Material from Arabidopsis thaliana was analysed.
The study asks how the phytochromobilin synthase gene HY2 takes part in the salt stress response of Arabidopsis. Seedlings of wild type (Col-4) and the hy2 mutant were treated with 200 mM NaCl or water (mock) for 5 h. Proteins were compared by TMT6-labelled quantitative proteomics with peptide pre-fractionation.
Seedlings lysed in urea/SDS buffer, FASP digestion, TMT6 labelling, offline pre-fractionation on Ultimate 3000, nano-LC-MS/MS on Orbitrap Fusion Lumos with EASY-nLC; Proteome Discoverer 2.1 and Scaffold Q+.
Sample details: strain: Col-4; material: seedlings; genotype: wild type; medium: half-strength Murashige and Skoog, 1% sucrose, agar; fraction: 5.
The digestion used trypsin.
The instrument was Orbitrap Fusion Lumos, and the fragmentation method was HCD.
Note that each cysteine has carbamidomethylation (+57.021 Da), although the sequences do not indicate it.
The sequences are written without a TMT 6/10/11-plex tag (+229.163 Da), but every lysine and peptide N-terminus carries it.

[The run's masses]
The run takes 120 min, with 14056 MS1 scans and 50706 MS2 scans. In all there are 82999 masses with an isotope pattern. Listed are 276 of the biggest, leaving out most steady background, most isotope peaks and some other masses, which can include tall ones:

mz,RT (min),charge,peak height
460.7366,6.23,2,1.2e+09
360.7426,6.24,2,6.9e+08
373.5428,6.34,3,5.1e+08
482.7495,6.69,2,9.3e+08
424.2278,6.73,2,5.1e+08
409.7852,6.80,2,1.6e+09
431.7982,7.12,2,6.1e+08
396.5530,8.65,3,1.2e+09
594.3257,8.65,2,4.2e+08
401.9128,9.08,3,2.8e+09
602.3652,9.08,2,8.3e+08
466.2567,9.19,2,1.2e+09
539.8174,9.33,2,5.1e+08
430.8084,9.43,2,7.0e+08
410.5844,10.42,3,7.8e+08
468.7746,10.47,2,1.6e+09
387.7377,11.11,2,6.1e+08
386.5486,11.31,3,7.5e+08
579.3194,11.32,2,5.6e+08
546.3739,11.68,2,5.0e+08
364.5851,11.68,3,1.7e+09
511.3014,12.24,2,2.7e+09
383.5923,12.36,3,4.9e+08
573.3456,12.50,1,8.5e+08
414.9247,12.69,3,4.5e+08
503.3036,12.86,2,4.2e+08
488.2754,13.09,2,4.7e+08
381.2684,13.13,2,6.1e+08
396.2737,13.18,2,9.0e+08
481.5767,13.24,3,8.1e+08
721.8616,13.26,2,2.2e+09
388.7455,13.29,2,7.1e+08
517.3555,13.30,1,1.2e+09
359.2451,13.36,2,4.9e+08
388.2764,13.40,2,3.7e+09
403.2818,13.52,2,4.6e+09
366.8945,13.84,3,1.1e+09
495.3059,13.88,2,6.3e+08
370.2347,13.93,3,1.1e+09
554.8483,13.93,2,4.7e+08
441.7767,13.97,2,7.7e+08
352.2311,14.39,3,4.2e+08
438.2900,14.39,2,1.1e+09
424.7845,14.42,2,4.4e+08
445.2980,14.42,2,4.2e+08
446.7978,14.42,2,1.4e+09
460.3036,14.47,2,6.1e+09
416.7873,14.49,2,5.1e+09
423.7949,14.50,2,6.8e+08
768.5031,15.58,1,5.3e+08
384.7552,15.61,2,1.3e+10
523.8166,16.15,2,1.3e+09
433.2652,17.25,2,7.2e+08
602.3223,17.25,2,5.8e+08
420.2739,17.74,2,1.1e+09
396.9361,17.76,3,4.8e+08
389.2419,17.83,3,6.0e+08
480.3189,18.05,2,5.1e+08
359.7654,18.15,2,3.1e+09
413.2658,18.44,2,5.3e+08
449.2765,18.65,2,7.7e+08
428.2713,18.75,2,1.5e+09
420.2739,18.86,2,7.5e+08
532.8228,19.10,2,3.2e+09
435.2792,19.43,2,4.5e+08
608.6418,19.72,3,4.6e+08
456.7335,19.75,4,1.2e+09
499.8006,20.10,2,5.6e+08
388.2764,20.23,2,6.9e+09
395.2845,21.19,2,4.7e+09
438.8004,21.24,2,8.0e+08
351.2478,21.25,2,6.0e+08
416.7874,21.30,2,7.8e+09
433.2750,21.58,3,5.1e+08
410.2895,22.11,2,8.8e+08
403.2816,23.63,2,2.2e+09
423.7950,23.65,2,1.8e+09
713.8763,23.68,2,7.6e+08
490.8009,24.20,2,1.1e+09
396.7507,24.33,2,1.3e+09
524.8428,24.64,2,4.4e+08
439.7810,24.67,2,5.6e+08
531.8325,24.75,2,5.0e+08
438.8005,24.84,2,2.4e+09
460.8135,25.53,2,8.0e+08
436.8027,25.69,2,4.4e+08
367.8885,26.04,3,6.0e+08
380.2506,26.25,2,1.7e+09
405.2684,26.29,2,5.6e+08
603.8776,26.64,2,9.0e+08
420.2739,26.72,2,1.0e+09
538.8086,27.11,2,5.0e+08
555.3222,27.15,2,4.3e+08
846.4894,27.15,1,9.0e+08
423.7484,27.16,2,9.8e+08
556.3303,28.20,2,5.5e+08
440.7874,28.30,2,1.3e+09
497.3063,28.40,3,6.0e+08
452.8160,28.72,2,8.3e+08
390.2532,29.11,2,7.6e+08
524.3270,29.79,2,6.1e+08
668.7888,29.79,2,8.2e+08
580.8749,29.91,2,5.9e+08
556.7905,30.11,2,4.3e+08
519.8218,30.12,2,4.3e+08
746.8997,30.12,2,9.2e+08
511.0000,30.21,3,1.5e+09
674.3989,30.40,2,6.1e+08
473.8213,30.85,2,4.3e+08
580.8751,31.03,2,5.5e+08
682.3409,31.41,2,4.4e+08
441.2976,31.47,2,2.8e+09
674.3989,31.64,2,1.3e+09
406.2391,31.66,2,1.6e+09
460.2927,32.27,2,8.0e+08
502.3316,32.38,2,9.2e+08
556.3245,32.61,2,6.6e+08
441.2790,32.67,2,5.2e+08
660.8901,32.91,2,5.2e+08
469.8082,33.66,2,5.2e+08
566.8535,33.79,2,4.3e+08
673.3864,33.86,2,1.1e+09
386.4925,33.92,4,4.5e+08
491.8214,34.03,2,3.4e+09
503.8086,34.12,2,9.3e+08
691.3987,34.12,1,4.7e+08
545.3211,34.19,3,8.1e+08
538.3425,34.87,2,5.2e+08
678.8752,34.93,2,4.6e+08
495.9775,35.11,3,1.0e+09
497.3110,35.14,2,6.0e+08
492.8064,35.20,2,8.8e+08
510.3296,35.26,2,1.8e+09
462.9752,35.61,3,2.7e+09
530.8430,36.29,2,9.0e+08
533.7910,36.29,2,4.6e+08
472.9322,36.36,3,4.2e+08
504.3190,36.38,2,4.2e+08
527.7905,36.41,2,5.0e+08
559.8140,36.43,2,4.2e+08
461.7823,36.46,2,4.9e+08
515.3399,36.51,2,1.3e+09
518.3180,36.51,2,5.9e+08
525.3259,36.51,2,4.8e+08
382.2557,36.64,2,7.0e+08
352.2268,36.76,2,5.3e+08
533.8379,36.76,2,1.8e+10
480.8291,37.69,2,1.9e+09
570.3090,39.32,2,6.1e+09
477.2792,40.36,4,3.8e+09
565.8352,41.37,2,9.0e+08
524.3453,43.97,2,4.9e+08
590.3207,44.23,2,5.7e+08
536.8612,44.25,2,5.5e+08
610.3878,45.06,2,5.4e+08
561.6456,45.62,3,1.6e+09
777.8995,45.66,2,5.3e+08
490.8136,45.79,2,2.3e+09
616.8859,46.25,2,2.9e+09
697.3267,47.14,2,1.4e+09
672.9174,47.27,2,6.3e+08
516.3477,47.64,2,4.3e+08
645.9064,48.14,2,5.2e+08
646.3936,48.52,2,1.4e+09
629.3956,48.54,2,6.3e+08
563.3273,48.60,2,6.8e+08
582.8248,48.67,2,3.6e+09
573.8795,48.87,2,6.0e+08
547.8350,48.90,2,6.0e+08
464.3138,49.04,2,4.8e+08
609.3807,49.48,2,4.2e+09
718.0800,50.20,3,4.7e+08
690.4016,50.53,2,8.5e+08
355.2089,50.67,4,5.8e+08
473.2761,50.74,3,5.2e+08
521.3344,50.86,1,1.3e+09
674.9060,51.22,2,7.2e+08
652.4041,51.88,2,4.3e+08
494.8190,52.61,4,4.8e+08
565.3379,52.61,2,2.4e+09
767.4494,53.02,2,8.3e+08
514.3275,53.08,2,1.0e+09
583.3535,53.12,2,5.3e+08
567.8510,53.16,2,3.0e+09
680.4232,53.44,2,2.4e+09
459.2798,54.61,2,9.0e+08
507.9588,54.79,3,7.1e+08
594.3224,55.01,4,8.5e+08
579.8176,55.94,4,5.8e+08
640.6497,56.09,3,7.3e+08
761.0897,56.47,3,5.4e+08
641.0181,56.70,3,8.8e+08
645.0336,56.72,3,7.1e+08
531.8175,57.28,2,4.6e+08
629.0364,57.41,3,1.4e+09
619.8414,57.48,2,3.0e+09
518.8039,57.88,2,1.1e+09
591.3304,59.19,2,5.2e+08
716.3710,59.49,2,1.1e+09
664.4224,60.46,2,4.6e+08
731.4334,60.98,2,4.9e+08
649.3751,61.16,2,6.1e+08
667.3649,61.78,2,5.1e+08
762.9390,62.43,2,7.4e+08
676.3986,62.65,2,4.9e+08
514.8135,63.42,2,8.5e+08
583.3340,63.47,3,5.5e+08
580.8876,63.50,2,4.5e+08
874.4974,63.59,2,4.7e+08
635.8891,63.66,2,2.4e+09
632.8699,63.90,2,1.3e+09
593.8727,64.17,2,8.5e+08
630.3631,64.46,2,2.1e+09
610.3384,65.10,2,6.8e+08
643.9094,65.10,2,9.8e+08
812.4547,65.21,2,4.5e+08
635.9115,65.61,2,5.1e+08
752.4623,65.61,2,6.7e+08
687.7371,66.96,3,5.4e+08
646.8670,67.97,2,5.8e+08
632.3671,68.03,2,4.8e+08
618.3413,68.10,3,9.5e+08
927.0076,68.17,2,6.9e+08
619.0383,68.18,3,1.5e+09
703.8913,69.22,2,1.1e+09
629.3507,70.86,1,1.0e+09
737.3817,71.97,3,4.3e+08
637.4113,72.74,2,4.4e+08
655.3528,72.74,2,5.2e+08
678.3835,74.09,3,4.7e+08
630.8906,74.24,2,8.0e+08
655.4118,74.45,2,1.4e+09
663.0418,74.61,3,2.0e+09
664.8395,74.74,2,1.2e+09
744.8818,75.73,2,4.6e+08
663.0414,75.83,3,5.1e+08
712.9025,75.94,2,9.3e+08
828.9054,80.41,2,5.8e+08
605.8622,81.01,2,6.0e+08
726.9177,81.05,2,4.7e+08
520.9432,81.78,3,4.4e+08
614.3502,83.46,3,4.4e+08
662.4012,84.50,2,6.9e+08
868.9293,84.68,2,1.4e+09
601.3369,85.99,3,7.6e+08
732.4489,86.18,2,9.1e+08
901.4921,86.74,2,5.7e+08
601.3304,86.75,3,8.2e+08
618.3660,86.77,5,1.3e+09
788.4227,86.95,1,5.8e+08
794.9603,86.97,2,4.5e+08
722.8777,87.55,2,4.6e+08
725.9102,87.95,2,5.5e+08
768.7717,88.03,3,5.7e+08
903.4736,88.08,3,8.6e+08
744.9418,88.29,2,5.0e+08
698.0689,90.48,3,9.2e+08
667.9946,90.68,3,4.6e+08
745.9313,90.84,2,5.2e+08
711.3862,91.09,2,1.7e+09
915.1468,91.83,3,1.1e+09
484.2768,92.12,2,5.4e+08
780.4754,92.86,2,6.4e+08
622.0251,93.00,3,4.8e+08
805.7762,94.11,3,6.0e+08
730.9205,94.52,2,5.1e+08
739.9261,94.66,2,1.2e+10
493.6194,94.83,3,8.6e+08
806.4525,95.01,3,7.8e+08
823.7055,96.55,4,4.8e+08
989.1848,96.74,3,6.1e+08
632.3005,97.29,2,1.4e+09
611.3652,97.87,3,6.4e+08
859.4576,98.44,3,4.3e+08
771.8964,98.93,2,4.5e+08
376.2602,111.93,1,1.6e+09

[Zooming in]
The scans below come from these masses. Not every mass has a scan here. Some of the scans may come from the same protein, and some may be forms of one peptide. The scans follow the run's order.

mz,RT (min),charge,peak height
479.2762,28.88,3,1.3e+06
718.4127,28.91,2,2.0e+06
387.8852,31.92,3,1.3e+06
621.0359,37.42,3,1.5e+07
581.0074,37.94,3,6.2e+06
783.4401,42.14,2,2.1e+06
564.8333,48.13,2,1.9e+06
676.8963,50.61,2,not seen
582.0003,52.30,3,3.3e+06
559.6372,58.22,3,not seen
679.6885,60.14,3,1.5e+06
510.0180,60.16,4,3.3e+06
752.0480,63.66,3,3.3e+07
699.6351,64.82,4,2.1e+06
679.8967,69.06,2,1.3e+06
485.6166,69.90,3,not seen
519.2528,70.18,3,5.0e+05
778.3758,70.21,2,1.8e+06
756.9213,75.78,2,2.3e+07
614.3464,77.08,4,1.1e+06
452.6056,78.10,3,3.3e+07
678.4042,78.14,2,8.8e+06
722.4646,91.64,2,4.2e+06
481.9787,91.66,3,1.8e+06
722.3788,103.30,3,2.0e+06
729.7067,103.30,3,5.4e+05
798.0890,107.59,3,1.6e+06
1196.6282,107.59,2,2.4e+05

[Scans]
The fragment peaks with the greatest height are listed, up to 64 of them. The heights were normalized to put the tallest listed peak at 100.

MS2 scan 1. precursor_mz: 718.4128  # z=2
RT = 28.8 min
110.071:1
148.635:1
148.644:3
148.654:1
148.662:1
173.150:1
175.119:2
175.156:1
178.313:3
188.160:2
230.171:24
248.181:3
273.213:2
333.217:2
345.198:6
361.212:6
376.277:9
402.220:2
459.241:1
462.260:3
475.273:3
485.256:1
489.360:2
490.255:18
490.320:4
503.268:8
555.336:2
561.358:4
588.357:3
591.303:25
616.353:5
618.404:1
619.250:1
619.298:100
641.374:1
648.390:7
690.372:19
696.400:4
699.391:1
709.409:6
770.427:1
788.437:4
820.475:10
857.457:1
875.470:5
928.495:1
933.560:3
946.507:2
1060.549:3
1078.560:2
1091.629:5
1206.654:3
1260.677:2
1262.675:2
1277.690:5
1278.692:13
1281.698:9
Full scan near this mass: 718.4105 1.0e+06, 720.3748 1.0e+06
Putative peptide: DGTITASANK, 0.99
Protein: Protein OBERON 4 (OBE4, Q84TI3)
Peaks accounted for: 230.17 -> intact tag, 820.48 -> y6, 376.28 -> y1, 503.27 -> b3, 648.39 -> y4, 709.41 -> precursor-H2O^2+, 345.20 -> b1, 1091.63 -> y9, 616.35 -> b4, 875.47 -> b7, 788.44 -> b6, 490.32 -> y2, 561.36 -> y3, 588.36 -> a4, 933.56 -> y7, 1060.55 -> b9, 475.27 -> a3, 946.51 -> b8, 402.22 -> b2, 770.43 -> b6-H2O, 928.50 -> b8-H2O, 485.26 -> b3-H2O, 699.39 -> b5-H2O, 857.46 -> b7-H2O

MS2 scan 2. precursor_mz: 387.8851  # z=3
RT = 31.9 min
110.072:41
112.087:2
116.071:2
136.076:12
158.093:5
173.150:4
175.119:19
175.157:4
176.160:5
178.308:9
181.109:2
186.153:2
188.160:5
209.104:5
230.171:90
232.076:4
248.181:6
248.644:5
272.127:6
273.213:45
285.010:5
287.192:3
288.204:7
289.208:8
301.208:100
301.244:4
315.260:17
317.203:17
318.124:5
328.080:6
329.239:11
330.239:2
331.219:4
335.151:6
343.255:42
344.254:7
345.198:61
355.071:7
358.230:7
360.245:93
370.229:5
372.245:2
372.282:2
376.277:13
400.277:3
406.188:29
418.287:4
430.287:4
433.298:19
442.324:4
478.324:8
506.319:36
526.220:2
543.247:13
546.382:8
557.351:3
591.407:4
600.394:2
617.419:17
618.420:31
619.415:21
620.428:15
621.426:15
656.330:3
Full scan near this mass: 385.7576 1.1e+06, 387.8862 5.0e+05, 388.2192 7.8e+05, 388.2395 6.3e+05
Putative peptide: LYLHACR, 0.99
Protein: C2 NT-type domain-containing protein (AN1_LOCUS11444, A0A654F4D9)
Peaks accounted for: 230.17 -> intact tag, 343.26 -> b1, 110.07 -> H immonium, 506.32 -> b2, 406.19 -> y3, 175.12 -> y1, 315.26 -> a1, 543.25 -> y4, 136.08 -> Y immonium, 478.32 -> a2, 335.15 -> y2, 272.13 -> y4^2+, 318.12 -> y2-NH3, 158.09 -> y1-NH3, 591.41 -> a3, 656.33 -> y5, 526.22 -> y4-NH3, 112.09 -> R-NH3 immonium

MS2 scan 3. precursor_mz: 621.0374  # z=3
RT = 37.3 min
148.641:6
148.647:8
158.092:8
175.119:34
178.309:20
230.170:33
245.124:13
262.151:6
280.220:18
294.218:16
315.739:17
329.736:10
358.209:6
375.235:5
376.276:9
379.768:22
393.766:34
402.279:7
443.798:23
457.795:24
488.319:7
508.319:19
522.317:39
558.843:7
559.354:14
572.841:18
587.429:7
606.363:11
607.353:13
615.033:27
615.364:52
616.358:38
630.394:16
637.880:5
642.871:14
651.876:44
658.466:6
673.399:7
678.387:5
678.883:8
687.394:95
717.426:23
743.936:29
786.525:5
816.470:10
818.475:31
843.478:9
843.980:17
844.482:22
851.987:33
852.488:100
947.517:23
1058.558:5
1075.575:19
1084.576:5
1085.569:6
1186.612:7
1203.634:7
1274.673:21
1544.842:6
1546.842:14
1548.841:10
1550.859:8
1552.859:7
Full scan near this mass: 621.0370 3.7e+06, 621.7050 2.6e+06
Putative peptide: KAQQETSAALLSR, 0.99
Protein: AT3G11930 protein (At3g11930, B9DG73)
Peaks accounted for: 687.39 -> b9^2+, 615.36 -> precursor-NH3^3+, 651.88 -> b8^2+, 522.32 -> b5^2+, 616.36 -> b7^2+, 393.77 -> b3^2+, 175.12 -> y1, 230.17 -> intact tag, 818.48 -> y8, 743.94 -> b10^2+, 615.03 -> precursor-H2O^3+, 457.80 -> b4^2+, 947.52 -> y9, 717.43 -> y7, 1274.67 -> y12, 1075.58 -> y10, 572.84 -> b6^2+, 630.39 -> y6, 294.22 -> b1^2+, 559.35 -> y5, 642.87 -> b8-H2O^2+, 607.35 -> b7-H2O^2+, 245.12 -> y2-NH3, 329.74 -> b2^2+, 678.88 -> b9-NH3^2+, 158.09 -> y1-NH3, 587.43 -> b1, 1186.61 -> y11-NH3, 488.32 -> y4, 1203.63 -> y11, 262.15 -> y2, 658.47 -> b2, 358.21 -> y3-NH3, 375.24 -> y3, 786.53 -> b3, 1058.56 -> y10-NH3, 678.39 -> b9-H2O^2+

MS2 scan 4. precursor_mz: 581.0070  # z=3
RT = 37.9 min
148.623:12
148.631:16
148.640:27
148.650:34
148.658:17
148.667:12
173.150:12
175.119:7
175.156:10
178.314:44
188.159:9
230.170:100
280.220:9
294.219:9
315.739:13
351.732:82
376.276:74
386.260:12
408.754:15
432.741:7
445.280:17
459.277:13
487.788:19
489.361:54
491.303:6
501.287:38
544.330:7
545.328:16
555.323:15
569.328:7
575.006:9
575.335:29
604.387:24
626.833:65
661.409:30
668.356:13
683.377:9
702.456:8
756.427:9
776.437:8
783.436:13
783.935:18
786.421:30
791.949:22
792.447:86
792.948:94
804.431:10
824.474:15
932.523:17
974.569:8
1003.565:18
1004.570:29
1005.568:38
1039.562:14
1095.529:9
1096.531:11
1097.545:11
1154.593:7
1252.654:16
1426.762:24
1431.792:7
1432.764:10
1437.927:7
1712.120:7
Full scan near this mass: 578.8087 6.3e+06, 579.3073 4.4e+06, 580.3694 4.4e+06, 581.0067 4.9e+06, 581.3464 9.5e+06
Putative peptide: KDNTGYDLK, 0.99
Protein: D-2-hydroxyglutarate dehydrogenase, mitochondrial (D2HGDH, O23240)
Peaks accounted for: 230.17 -> intact tag, 351.73 -> b2^2+, 376.28 -> y1, 626.83 -> b7^2+, 489.36 -> y2, 575.34 -> precursor-NH3^3+, 604.39 -> y3, 487.79 -> b5^2+, 1252.65 -> b7, 408.75 -> b3^2+, 824.47 -> y5, 1039.56 -> y7, 459.28 -> b4^2+, 683.38 -> b8^2+, 575.01 -> precursor-H2O^3+, 294.22 -> b1^2+, 702.46 -> b2, 974.57 -> b5, 1154.59 -> y8

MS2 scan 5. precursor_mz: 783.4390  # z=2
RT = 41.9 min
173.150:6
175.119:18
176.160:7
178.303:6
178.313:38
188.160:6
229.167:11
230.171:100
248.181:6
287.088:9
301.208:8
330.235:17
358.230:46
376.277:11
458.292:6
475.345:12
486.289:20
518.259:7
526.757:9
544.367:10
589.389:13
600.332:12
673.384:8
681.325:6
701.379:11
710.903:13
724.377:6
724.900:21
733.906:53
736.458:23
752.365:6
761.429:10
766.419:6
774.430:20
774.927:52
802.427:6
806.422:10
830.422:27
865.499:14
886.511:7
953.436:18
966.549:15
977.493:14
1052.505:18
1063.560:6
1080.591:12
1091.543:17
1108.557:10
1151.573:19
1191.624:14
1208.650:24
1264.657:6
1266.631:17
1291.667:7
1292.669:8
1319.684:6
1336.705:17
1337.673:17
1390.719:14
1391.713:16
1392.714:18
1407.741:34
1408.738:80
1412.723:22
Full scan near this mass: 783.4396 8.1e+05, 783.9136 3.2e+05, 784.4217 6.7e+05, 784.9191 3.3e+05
Putative peptide: QQNTEFNKV, 0.99
Protein: hypothetical protein (At1g68220, A0A178W4G9)
Peaks accounted for: 230.17 -> intact tag, 774.93 -> precursor-NH3^2+, 358.23 -> b1, 830.42 -> b5, 1208.65 -> y8, 736.46 -> y4, 724.90 -> b8^2+, 486.29 -> b2, 774.43 -> precursor-H2O^2+, 330.24 -> a1, 1091.54 -> b7, 966.55 -> y6, 865.50 -> y5, 977.49 -> b6, 1191.62 -> y8-NH3, 589.39 -> y3, 600.33 -> b3, 1080.59 -> y7, 475.35 -> y2, 701.38 -> b4, 673.38 -> a4, 802.43 -> a5, 1063.56 -> y7-NH3, 458.29 -> a2

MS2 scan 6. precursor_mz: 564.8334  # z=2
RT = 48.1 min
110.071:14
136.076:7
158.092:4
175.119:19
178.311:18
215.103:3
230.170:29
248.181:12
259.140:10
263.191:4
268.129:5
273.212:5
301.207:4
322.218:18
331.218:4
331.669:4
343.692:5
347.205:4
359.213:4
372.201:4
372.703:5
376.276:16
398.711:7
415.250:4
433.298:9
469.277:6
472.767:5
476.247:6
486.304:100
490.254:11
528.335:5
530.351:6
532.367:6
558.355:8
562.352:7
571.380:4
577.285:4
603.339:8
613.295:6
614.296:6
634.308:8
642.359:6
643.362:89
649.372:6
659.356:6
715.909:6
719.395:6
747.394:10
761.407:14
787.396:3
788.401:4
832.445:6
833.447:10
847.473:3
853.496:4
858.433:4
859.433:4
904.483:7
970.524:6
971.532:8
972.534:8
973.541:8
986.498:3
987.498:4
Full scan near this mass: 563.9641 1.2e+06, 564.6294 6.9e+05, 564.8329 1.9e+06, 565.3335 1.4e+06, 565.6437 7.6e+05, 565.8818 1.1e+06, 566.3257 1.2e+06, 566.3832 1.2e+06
Putative peptide: ANLDPLTR, 0.95
Protein: hypothetical protein (AT9943_LOCUS3315, A0A7G2E0K4)
Peaks accounted for: 486.30 -> y4, 643.36 -> b4, 230.17 -> intact tag, 175.12 -> y1, 259.14 -> y2-NH3, 469.28 -> y4-NH3, 528.34 -> b3, 273.21 -> a1, 301.21 -> b1, 853.50 -> b6, 415.25 -> b2, 158.09 -> y1-NH3

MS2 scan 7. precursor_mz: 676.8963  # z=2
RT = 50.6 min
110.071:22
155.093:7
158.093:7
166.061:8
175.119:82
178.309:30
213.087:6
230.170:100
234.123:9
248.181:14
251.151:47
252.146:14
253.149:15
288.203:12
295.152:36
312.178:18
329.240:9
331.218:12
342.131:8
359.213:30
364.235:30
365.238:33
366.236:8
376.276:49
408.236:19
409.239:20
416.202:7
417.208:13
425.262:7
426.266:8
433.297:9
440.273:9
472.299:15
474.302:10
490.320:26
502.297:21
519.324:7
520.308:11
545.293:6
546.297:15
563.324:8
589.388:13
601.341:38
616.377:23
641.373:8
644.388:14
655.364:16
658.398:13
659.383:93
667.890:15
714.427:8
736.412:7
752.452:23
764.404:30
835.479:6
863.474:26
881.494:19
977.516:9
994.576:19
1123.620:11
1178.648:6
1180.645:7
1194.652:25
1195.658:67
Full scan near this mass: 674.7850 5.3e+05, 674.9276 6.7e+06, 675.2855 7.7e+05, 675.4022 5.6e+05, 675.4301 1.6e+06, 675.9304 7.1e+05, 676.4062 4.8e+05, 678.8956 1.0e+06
Putative peptide: ELEYVNK, 0.99
Protein: Protein OBERON 4 (OBE4, Q84TI3)
Peaks accounted for: 230.17 -> intact tag, 376.28 -> y1, 601.34 -> b3, 359.21 -> b1, 764.40 -> b4, 490.32 -> y2, 863.47 -> b5, 752.45 -> y4, 881.49 -> y5, 994.58 -> y6, 472.30 -> b2, 667.89 -> precursor-H2O^2+, 589.39 -> y3, 331.22 -> a1, 977.52 -> b6, 736.41 -> a4, 835.48 -> a5

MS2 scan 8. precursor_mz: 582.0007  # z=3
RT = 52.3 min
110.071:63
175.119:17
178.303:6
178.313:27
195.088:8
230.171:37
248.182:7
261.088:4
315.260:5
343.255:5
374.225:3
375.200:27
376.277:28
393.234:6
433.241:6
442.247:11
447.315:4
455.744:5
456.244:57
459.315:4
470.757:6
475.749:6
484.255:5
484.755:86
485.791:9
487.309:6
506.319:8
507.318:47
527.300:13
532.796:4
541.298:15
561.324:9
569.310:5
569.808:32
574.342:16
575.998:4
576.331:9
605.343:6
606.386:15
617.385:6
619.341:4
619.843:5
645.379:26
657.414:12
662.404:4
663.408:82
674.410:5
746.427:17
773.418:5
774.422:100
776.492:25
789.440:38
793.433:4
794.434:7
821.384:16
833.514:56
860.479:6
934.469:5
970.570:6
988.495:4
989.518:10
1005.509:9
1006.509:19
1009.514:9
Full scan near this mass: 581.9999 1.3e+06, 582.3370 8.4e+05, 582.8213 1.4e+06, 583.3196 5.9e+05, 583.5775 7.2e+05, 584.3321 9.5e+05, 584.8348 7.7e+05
Putative peptide: GSISAEHGLGVMK, 0.99
Protein: D-2-hydroxyglutarate dehydrogenase, mitochondrial (D2HGDH, O23240)
Peaks accounted for: 774.42 -> b6, 484.76 -> b8^2+, 663.41 -> y4, 110.07 -> H immonium, 456.24 -> b7^2+, 833.51 -> y6, 507.32 -> y2, 230.17 -> intact tag, 569.81 -> b10^2+, 376.28 -> y1, 645.38 -> b5, 776.49 -> y5, 746.43 -> a6, 574.34 -> b4, 541.30 -> b9^2+, 606.39 -> y3, 485.79 -> y7^2+, 576.33 -> precursor-NH3^3+, 195.09 -> int. HG, 617.39 -> a5, 487.31 -> b3, 970.57 -> y7, 475.75 -> b8-H2O^2+, 619.84 -> b11^2+ isotope, 459.32 -> a3, 619.34 -> b11^2+, 576.00 -> precursor-H2O^3+, 374.23 -> b2

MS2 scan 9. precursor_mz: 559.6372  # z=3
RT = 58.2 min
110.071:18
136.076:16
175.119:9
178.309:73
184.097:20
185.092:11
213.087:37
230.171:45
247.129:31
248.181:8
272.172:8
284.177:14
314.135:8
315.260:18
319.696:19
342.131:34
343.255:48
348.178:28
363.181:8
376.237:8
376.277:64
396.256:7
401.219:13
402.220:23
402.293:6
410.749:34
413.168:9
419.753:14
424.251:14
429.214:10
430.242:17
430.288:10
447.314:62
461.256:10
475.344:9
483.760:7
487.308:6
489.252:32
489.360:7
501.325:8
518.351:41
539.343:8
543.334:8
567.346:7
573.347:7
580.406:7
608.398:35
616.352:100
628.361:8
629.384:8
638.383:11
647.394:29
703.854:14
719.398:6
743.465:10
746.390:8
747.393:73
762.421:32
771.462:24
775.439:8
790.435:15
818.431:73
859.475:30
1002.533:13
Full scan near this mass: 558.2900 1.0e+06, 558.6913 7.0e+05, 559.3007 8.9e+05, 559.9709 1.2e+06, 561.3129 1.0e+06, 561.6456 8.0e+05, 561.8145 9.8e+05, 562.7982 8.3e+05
Putative peptide: SLADMAPDEAAK, 0.98
Protein: Obg-like ATPase 1 (YchF1, Q9SA73)
Peaks accounted for: 616.35 -> b4, 747.39 -> b5, 818.43 -> b6, 376.28 -> y1, 447.31 -> y2, 230.17 -> intact tag, 518.35 -> y3, 342.13 -> int. PDE, 762.42 -> y5, 859.48 -> y6, 647.39 -> y4, 430.24 -> y6^2+, 790.44 -> a6, 430.29 -> b2, 413.17 -> int. APDE, 629.38 -> y4-H2O, 501.33 -> b3, 402.29 -> a2, 719.40 -> a5

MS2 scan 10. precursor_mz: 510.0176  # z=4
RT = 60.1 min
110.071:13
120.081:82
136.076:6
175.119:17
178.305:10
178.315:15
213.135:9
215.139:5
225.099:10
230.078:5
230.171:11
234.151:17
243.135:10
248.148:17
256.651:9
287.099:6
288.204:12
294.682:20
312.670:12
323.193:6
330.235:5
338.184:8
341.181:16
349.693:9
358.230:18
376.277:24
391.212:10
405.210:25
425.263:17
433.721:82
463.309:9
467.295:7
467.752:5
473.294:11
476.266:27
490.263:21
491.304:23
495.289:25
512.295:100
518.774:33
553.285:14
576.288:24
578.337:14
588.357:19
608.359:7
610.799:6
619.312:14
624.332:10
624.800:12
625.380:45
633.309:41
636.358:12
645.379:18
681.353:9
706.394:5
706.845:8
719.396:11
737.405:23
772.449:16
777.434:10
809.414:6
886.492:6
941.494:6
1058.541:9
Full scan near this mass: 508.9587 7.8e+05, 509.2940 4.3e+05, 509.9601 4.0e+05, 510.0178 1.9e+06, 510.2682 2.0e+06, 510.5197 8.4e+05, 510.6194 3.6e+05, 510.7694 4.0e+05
Putative peptide: GAHEGQGLGN[Deamidated]NFLSHIR, 0.95
Protein: Obg-like ATPase 1 (YchF1, Q9SA73)
Peaks accounted for: 512.30 -> y4, 120.08 -> F immonium, 433.72 -> b7^2+, 625.38 -> y5, 633.31 -> b11^2+, 518.77 -> b9^2+, 405.21 -> b6^2+, 495.29 -> b3, 576.29 -> b10^2+, 490.26 -> b8^2+, 358.23 -> b2, 425.26 -> y3, 175.12 -> y1, 248.15 -> b3^2+, 341.18 -> b5^2+, 772.45 -> y6, 110.07 -> H immonium, 288.20 -> y2, 312.67 -> b4^2+, 624.80 -> b11-NH3^2+, 230.17 -> intact tag, 624.33 -> b4, 225.10 -> int. SH, 391.21 -> y10^3+, 681.35 -> b5, 256.65 -> y4^2+, 1058.54 -> y9, 213.14 -> y3^2+, 338.18 -> int. LSH, 706.85 -> b12^2+, 467.30 -> a3, 608.36 -> y5-NH3, 886.49 -> y7, 809.41 -> b6, 287.10 -> int. GN[Deamidated]N, 330.24 -> a2, 230.08 -> int. N[Deamidated]N

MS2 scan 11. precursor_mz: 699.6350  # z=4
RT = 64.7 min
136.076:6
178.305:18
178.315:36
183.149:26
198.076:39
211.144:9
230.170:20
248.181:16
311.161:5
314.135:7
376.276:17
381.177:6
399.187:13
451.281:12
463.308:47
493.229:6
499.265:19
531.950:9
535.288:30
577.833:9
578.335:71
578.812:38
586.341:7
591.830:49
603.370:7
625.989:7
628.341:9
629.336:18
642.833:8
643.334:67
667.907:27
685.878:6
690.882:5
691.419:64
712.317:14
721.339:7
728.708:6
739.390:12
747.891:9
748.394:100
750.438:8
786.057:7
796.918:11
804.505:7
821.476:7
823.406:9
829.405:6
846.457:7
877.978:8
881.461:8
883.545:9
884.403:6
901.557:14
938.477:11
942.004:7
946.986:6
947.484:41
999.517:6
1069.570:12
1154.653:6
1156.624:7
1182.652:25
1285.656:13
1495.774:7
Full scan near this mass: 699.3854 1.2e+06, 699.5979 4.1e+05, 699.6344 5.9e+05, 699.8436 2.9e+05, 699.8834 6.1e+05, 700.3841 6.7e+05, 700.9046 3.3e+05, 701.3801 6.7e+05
Putative peptide: unidentified

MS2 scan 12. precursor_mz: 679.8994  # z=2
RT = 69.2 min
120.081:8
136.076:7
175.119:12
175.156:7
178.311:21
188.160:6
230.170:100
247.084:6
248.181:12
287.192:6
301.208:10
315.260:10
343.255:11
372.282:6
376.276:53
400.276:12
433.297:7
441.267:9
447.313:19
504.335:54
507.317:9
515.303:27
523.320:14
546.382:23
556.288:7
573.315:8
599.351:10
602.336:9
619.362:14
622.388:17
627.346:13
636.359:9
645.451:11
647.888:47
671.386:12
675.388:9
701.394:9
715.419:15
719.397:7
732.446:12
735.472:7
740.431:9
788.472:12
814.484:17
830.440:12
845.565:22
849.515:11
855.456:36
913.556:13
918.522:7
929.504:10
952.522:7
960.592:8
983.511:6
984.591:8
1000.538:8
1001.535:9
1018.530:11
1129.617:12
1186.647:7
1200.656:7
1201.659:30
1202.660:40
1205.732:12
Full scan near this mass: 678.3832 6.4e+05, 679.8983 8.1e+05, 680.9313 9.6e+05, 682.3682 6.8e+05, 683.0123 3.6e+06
Putative peptide: PNWLDGAK, 0.99
Protein: Uncharacterized protein At4g14100 (At4g14100, Q67YC9)
Peaks accounted for: 230.17 -> intact tag, 504.34 -> y3, 376.28 -> y1, 855.46 -> b5, 447.31 -> y2, 715.42 -> y5-NH3, 619.36 -> y4, 627.35 -> b3, 671.39 -> precursor-NH3^2+, 732.45 -> y5, 599.35 -> a3, 602.34 -> y4-NH3, 441.27 -> b2, 740.43 -> b4, 918.52 -> y6, 983.51 -> b7

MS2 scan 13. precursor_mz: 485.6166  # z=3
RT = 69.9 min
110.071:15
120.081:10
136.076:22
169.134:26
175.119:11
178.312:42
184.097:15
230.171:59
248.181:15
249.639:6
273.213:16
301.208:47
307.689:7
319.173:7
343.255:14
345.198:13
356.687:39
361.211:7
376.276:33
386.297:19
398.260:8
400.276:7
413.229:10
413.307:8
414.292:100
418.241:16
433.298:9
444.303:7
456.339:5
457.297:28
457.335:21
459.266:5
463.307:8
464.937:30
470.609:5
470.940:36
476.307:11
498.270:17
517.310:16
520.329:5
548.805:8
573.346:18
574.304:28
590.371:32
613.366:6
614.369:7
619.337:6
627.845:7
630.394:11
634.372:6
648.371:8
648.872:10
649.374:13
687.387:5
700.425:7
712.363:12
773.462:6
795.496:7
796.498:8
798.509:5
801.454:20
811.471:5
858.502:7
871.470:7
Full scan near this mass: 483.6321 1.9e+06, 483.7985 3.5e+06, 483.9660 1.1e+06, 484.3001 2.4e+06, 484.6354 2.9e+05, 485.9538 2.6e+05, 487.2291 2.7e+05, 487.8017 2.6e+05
Putative peptide: MHVDLLVVGSR, 0.99
Protein: AT3G11930 protein (At3g11930, B9DG73)
Peaks accounted for: 230.17 -> intact tag, 356.69 -> b4^2+, 498.27 -> b2, 418.24 -> y4, 517.31 -> y5, 110.07 -> H immonium, 712.36 -> b4, 175.12 -> y1, 630.39 -> y6, 413.23 -> b5^2+, 361.21 -> b1, 858.50 -> y8, 319.17 -> y3, 249.64 -> b2^2+, 613.37 -> y6-NH3

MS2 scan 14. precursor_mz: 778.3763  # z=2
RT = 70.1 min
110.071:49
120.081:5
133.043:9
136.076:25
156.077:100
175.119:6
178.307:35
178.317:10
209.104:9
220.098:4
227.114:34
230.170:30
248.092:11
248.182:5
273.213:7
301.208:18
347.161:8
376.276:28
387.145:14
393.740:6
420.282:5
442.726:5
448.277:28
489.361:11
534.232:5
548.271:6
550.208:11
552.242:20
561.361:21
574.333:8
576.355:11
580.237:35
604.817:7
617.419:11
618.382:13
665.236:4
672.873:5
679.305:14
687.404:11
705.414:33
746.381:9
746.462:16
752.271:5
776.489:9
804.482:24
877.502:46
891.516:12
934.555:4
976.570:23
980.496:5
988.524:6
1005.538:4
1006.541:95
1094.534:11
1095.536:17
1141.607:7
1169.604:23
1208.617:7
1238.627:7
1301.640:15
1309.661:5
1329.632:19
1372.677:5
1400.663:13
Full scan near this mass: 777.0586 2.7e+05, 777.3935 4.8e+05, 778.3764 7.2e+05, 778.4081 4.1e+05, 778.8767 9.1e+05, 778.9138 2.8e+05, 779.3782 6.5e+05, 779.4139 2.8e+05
Putative peptide: AFLGSVSDYCAH, 0.99
Protein: AT3G11930 protein (At3g11930, B9DG73)
Peaks accounted for: 156.08 -> y1, 1006.54 -> b8, 110.07 -> H immonium, 227.11 -> y2, 705.41 -> b5, 230.17 -> intact tag, 448.28 -> b2, 136.08 -> Y immonium, 804.48 -> b6, 1169.60 -> b9, 561.36 -> b3, 1329.63 -> b10, 301.21 -> b1, 1301.64 -> a10, 387.15 -> y3, 1400.66 -> b11, 618.38 -> b4, 891.52 -> b7, 687.40 -> b5-H2O, 550.21 -> y4, 776.49 -> a6, 133.04 -> C(cam) immonium, 209.10 -> y2-H2O, 273.21 -> a1, 1141.61 -> a9, 988.52 -> b8-H2O, 1372.68 -> a11, 752.27 -> y6, 420.28 -> a2, 120.08 -> F immonium, 665.24 -> y5

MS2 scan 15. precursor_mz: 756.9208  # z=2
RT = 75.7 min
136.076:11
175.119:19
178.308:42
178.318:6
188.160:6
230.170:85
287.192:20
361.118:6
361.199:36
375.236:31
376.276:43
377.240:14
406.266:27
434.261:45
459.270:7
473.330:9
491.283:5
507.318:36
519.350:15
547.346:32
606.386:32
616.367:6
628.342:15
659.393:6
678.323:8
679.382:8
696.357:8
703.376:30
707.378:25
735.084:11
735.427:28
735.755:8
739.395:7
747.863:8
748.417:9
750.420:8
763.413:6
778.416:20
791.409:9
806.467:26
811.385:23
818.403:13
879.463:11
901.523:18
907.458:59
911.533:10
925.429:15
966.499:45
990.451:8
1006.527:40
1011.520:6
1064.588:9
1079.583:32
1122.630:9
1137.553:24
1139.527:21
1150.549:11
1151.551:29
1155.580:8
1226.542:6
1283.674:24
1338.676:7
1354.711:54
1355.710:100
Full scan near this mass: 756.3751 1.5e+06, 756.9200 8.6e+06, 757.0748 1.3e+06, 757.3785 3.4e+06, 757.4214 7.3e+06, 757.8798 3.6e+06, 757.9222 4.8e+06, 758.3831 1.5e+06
Putative peptide: GFICAEVMK, 0.99
Protein: Obg-like ATPase 1 (YchF1, Q9SA73)
Peaks accounted for: 230.17 -> intact tag, 907.46 -> b6, 966.50 -> y6, 434.26 -> b2, 376.28 -> y1, 1006.53 -> b7, 507.32 -> y2, 547.35 -> b3, 1079.58 -> y7, 606.39 -> y3, 735.43 -> y4, 406.27 -> a2, 806.47 -> y5, 707.38 -> b4, 778.42 -> b5, 287.19 -> b1, 519.35 -> a3, 879.46 -> a6, 679.38 -> a4, 750.42 -> a5, 361.12 -> int. CAE
Probable second peptide in the scan: FFGDDGGVDSIR (2+, m/z 757.38): 175.12 -> y1, 375.24 -> y3, 696.36 -> b4, 703.38 -> y7, 811.39 -> b5, 818.40 -> y8, 925.43 -> b7, 990.45 -> y10, 1139.53 -> b9

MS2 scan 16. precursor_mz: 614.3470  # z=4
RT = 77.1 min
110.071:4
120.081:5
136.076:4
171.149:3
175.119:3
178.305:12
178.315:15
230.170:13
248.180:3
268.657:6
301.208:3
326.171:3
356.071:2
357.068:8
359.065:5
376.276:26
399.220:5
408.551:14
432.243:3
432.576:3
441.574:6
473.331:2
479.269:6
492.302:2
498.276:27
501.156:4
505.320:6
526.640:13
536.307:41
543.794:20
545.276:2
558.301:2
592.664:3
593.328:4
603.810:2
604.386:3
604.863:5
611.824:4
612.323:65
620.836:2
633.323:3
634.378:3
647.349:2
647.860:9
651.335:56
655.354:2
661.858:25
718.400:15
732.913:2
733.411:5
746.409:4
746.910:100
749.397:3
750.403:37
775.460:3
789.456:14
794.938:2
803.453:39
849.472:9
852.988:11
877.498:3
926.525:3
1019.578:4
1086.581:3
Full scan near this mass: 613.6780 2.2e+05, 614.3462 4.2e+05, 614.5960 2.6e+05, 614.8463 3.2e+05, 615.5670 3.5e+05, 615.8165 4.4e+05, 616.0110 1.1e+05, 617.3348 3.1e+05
Putative peptide: YVPRPEDHVLGIVVDCK, 0.99
Protein: Ribosomal RNA-processing protein 40 (C24_LOCUS8776, A0A5S9X1D0)
Peaks accounted for: 746.91 -> b11^2+, 612.32 -> b8^2+, 651.34 -> y3, 536.31 -> y2, 803.45 -> b12^2+, 750.40 -> y4, 498.28 -> b11^3+, 376.28 -> y1, 661.86 -> b9^2+, 543.79 -> b7^2+, 718.40 -> b10^2+, 408.55 -> b8^3+, 230.17 -> intact tag, 852.99 -> b13^2+, 849.47 -> y5, 479.27 -> b10^3+, 268.66 -> y2^2+, 441.57 -> b9^3+, 733.41 -> y11-H2O^2+, 1019.58 -> y7, 136.08 -> Y immonium, 110.07 -> H immonium, 1086.58 -> b7, 326.17 -> y3^2+, 633.32 -> y3-H2O, 492.30 -> b2, 603.81 -> b8-NH3^2+, 794.94 -> b12-NH3^2+

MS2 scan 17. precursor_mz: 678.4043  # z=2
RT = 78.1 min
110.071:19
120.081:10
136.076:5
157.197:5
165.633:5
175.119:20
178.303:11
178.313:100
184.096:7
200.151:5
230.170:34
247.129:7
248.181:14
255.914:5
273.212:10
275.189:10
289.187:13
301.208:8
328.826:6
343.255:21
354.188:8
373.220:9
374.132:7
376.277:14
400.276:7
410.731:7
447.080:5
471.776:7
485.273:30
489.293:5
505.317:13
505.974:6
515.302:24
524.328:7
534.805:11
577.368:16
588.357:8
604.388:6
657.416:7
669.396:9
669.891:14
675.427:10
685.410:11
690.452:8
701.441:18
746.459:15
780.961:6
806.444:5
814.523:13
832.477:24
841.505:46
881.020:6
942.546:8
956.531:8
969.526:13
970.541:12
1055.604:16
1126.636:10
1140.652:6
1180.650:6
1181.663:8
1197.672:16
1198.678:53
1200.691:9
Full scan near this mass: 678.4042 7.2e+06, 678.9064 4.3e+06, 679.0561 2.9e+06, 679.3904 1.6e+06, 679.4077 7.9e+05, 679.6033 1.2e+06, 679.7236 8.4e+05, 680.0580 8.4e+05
Putative peptide: AVDGIFHVLR, 0.99
Protein: Obg-like ATPase 1 (YchF1, Q9SA73)
Peaks accounted for: 841.51 -> y7, 230.17 -> intact tag, 485.27 -> b7^2+, 515.30 -> b3, 832.48 -> b6, 175.12 -> y1, 110.07 -> H immonium, 1055.60 -> y9, 669.89 -> precursor-NH3^2+, 685.41 -> b5, 534.81 -> b8^2+, 120.08 -> F immonium, 273.21 -> a1, 669.40 -> precursor-H2O^2+, 301.21 -> b1, 956.53 -> y8, 657.42 -> a5, 400.28 -> b2, 524.33 -> y4
Probable second peptide in the scan: GVTTIIGGGDSVAAVEK (3+, m/z 678.06): 376.28 -> y1, 505.32 -> y2, 588.36 -> b4, 604.39 -> y3, 675.43 -> y4, 701.44 -> b5, 746.46 -> y5, 814.52 -> b6

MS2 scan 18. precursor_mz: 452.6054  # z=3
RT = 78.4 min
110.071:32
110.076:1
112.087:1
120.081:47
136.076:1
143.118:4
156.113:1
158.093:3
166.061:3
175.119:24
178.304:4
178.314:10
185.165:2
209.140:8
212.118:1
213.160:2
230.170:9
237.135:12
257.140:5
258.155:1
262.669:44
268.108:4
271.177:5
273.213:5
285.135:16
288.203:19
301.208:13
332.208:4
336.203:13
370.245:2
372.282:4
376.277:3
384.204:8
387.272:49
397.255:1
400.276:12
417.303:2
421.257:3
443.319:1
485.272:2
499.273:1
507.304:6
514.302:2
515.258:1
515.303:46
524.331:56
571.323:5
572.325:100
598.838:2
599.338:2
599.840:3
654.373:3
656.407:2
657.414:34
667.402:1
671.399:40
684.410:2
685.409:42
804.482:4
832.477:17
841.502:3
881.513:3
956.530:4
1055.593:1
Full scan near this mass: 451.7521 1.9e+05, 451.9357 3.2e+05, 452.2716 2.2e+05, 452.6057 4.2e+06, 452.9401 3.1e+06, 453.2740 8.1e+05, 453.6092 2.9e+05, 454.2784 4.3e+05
The same neutral mass as scan 17, at another charge and at about the same time. Recurring here: that scan's b5, b6, b7^2+, y1, y4, y7, y8 and y9.
Putative peptide: AVDGIFHVLR, 0.99
Protein: Obg-like ATPase 1 (YchF1, Q9SA73)
Peaks accounted for: 572.33 -> b4, 524.33 -> y4, 387.27 -> y3, 120.08 -> F immonium, 515.30 -> b3, 262.67 -> y4^2+, 685.41 -> b5, 671.40 -> y5, 657.41 -> a5, 110.07 -> H immonium, 175.12 -> y1, 288.20 -> y2, 832.48 -> b6, 285.14 -> int. FH, 336.20 -> y5^2+, 301.21 -> b1, 237.14 -> int. HV, 400.28 -> b2, 230.17 -> intact tag, 209.14 -> int. HV-CO, 384.20 -> int. FHV, 507.30 -> y4-NH3, 271.18 -> y2-NH3, 273.21 -> a1, 257.14 -> int. FH-CO, 804.48 -> a6, 956.53 -> y8, 372.28 -> a2, 654.37 -> y5-NH3, 841.50 -> y7, 158.09 -> y1-NH3, 421.26 -> y7^2+, 485.27 -> b7^2+, 185.17 -> int. VL-CO, 370.25 -> y3-NH3, 213.16 -> int. VL, 667.40 -> b5-H2O, 1055.59 -> y9, 112.09 -> R-NH3 immonium

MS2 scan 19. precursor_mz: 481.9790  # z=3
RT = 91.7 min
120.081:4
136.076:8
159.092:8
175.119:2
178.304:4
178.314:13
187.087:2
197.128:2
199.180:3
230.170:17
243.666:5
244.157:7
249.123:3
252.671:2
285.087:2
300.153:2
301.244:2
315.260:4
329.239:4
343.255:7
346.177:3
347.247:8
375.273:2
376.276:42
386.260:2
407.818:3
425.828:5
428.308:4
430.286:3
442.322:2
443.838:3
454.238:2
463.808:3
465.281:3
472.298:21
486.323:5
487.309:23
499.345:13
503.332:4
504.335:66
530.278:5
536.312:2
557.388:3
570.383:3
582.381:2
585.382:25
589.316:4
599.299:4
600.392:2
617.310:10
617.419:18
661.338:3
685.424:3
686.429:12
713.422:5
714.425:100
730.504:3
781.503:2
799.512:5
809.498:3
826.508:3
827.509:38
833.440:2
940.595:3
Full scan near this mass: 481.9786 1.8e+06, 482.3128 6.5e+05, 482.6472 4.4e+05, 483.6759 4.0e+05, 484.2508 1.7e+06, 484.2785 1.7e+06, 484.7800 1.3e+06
Putative peptide: IELELLQK, 0.99
Protein: Obg-like ATPase 1 (YchF1, Q9SA73)
Peaks accounted for: 714.43 -> b4, 504.34 -> y2, 376.28 -> y1, 827.51 -> b5, 585.38 -> b3, 487.31 -> y2-NH3, 472.30 -> b2, 617.42 -> y3, 230.17 -> intact tag, 686.43 -> a4, 343.26 -> b1, 244.16 -> y2-NH3^2+, 799.51 -> a5, 486.32 -> y2-H2O, 315.26 -> a1, 557.39 -> a3, 730.50 -> y4, 940.60 -> b6, 809.50 -> b5-H2O, 600.39 -> y3-NH3, 252.67 -> y2^2+

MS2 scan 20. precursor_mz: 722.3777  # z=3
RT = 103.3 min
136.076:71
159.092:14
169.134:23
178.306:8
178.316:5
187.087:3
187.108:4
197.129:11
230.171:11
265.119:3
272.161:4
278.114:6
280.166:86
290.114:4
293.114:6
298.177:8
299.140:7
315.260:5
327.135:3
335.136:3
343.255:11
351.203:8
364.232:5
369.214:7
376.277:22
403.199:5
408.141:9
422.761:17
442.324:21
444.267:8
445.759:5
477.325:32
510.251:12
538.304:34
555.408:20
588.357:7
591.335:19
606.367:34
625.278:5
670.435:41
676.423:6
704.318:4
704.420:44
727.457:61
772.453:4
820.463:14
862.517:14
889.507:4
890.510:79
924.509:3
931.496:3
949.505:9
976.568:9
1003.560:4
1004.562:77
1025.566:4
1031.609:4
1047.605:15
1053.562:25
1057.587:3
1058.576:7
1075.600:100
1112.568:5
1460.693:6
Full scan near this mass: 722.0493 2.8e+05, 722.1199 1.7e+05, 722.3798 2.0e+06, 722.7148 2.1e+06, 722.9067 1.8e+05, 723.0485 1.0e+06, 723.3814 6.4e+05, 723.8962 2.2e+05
Putative peptide: VDFIWYYEDVETK, 0.99
Protein: Uncharacterized protein At4g14100 (At4g14100, Q67YC9)
Peaks accounted for: 136.08 -> Y immonium, 704.42 -> b4, 606.37 -> y3, 477.33 -> y2, 1053.56 -> b6, 376.28 -> y1, 591.34 -> b3, 159.09 -> W immonium, 820.46 -> y5, 230.17 -> intact tag, 408.14 -> int. YED, 949.51 -> y6, 444.27 -> b2, 588.36 -> y3-H2O, 1460.69 -> b9, 676.42 -> a4, 1112.57 -> y7, 1025.57 -> a6, 931.50 -> y6-H2O

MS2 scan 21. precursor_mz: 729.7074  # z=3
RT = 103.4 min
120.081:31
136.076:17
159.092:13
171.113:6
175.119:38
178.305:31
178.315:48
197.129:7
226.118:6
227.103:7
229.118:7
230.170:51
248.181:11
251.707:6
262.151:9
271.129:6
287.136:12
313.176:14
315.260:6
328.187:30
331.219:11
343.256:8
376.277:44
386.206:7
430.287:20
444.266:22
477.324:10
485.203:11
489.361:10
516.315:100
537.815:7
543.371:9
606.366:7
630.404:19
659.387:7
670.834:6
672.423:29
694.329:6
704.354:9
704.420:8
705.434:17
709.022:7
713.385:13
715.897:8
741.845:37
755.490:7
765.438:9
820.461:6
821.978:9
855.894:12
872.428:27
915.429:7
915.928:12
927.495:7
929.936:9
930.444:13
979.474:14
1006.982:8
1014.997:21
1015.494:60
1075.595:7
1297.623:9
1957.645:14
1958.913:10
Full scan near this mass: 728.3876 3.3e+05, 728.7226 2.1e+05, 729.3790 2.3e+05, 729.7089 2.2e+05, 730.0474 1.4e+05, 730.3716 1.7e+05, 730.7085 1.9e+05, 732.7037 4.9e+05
Compared with scan 20, the neutral mass is about 21.99 Da heavier. The peaks in common include that scan's b2, b4, y1, y2, y3 and y5.
Putative peptide: VDFIWYYEDVETK and a sodium ion in place of a proton (+21.982 Da), position not fixed by the fragments, 0.90
Protein: Uncharacterized protein At4g14100 (At4g14100, Q67YC9)
Peaks accounted for: 230.17 -> intact tag, 376.28 -> y1, 120.08 -> F immonium, 872.43 -> y11^2+, 444.27 -> b2, 136.08 -> Y immonium, 705.43 -> y4, 159.09 -> W immonium, 930.44 -> y12^2+ isotope, 477.32 -> y2, 1297.62 -> y8, 929.94 -> y12^2+, 704.42 -> b4, 606.37 -> y3, 820.46 -> y5

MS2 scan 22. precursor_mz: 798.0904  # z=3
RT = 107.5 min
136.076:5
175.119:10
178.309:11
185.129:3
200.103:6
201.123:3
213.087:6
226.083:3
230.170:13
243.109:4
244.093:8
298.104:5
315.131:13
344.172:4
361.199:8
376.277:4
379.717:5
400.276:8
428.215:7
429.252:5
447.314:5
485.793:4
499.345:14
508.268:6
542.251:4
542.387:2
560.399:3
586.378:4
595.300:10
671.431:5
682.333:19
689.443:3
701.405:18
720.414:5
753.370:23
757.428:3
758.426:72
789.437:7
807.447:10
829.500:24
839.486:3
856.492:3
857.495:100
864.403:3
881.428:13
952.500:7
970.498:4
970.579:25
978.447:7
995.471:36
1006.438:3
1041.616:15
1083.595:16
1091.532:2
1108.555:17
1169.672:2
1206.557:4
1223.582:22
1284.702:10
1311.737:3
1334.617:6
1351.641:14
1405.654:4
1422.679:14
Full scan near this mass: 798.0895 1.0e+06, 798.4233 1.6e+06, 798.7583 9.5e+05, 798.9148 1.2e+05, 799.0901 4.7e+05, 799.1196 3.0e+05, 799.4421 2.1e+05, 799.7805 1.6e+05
Putative peptide: GLVSDGVIAQDINQASSFWR, 0.99
Protein: D-2-hydroxyglutarate dehydrogenase, mitochondrial (D2HGDH, O23240)
Peaks accounted for: 857.50 -> b7, 758.43 -> b6, 995.47 -> y8, 970.58 -> b8, 829.50 -> a7, 753.37 -> y6, 1223.58 -> y10, 682.33 -> y5, 701.41 -> b5, 1108.56 -> y9, 1041.62 -> b9, 1422.68 -> y12, 1351.64 -> y11, 499.35 -> b3, 881.43 -> y7, 230.17 -> intact tag, 315.13 -> int. AQD, 1284.70 -> b11, 175.12 -> y1, 595.30 -> y4, 361.20 -> y2, 244.09 -> int. QD, 400.28 -> b2, 428.22 -> int. IAQD, 978.45 -> y8-NH3, 508.27 -> y3, 1334.62 -> y11-NH3, 200.10 -> int. AQ, 586.38 -> b4, 243.11 -> int. NQ, 1206.56 -> y10-NH3, 1405.65 -> y12-NH3, 344.17 -> y2-NH3, 839.49 -> b7-H2O, 864.40 -> y7-NH3, 185.13 -> int. IA, 1091.53 -> y9-NH3, 1169.67 -> b10

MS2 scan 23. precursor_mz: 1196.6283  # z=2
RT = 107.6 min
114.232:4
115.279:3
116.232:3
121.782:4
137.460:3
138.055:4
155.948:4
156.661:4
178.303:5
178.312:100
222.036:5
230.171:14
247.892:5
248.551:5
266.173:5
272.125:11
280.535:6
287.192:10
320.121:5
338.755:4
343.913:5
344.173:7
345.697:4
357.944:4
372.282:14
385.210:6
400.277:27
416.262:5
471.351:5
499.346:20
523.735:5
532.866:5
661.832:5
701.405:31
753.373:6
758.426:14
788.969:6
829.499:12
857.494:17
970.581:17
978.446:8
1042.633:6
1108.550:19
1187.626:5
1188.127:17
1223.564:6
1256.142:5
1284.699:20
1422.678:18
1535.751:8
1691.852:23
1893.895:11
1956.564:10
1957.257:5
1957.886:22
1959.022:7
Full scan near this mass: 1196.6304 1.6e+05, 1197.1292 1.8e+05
Same neutral mass as scan 22, in a different charge state and at about the same time. The peaks in common include that scan's b6, b7, b8, b11, y6, y9, y10 and y12.
Putative peptide: GLVSDGVIAQDINQASSFWR, 0.99
Protein: D-2-hydroxyglutarate dehydrogenase, mitochondrial (D2HGDH, O23240)
Peaks accounted for: 701.41 -> b5, 400.28 -> b2, 1691.85 -> y15, 499.35 -> b3, 1284.70 -> b11, 1108.55 -> y9, 1422.68 -> y12, 857.49 -> b7, 970.58 -> b8, 1188.13 -> precursor-NH3^2+, 758.43 -> b6, 372.28 -> a2, 230.17 -> intact tag, 829.50 -> a7, 272.13 -> int. DGV, 1893.90 -> y17, 287.19 -> b1, 978.45 -> y8-NH3, 1535.75 -> y13, 344.17 -> y2-NH3, 1223.56 -> y10, 753.37 -> y6, 385.21 -> int. DGVI, 1187.63 -> precursor-H2O^2+, 471.35 -> a3

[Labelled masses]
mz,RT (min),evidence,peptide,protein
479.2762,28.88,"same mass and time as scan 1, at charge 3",DGTITASANK,OBE4
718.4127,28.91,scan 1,DGTITASANK,OBE4
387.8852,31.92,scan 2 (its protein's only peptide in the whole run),LYLHACR,C2 NT-type domain-containing protein (A0A654F4D9) (rests on one peptide)
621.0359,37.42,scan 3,KAQQETSAALLSR,AT3G11930 protein (B9DG73)
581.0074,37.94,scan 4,KDNTGYDLK,D2HGDH
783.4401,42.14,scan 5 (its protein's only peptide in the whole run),QQNTEFNKV,hypothetical protein (A0A178W4G9) (rests on one peptide)
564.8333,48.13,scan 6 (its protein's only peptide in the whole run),ANLDPLTR,hypothetical protein (A0A7G2E0K4) (rests on one peptide)
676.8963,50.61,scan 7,ELEYVNK,OBE4
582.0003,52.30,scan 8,GSISAEHGLGVMK,D2HGDH
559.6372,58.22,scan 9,SLADMAPDEAAK,YchF1
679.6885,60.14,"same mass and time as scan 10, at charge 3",GAHEGQGLGN[Deamidated]NFLSHIR,YchF1
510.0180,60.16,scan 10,GAHEGQGLGN[Deamidated]NFLSHIR,YchF1
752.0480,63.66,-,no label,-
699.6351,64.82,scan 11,no label,-
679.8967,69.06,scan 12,PNWLDGAK,At4g14100
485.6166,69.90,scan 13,MHVDLLVVGSR,AT3G11930 protein (B9DG73)
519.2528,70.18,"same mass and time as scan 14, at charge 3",AFLGSVSDYCAH,AT3G11930 protein (B9DG73)
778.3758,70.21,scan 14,AFLGSVSDYCAH,AT3G11930 protein (B9DG73)
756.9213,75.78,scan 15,GFICAEVMK,YchF1
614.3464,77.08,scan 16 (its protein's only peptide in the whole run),YVPRPEDHVLGIVVDCK,Ribosomal RNA-processing protein 40 (A0A5S9X1D0) (rests on one peptide)
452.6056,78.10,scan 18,AVDGIFHVLR,YchF1
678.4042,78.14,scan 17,AVDGIFHVLR,YchF1
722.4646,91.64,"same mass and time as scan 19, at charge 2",IELELLQK,YchF1
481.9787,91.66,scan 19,IELELLQK,YchF1
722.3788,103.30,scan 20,VDFIWYYEDVETK,At4g14100
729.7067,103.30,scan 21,"VDFIWYYEDVETK and a sodium ion in place of a proton (+21.982 Da), position not fixed by the fragments",At4g14100
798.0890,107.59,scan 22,GLVSDGVIAQDINQASSFWR,D2HGDH
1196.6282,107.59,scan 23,GLVSDGVIAQDINQASSFWR,D2HGDH

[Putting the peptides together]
- Scans 1 and 7: 2 peptides of Protein OBERON 4 (OBE4, Q84TI3). These scans cover residues 324-333 and 925-931 of its 1162 residues.
- Scans 3, 13 and 14: 3 peptides of AT3G11930 protein (At3g11930, B9DG73). These scans cover residues 110-122, 154-164 and 198-209 of its 226 residues.
- Scans 4, 8, 22 and 23: 3 peptides of D-2-hydroxyglutarate dehydrogenase, mitochondrial (D2HGDH, O23240). These scans cover residues 278-286, 401-420 and 505-517 of its 559 residues.
- Scans 9, 10, 15, 17, 18 and 19: 5 peptides of Obg-like ATPase 1 (YchF1, Q9SA73). These scans cover residues 101-127, 183-190, 269-280 and 340-348 of its 394 residues.
- Scans 12, 20 and 21: 2 peptides of Uncharacterized protein At4g14100 (At4g14100, Q67YC9). These scans cover residues 108-115 and 133-145 of its 206 residues.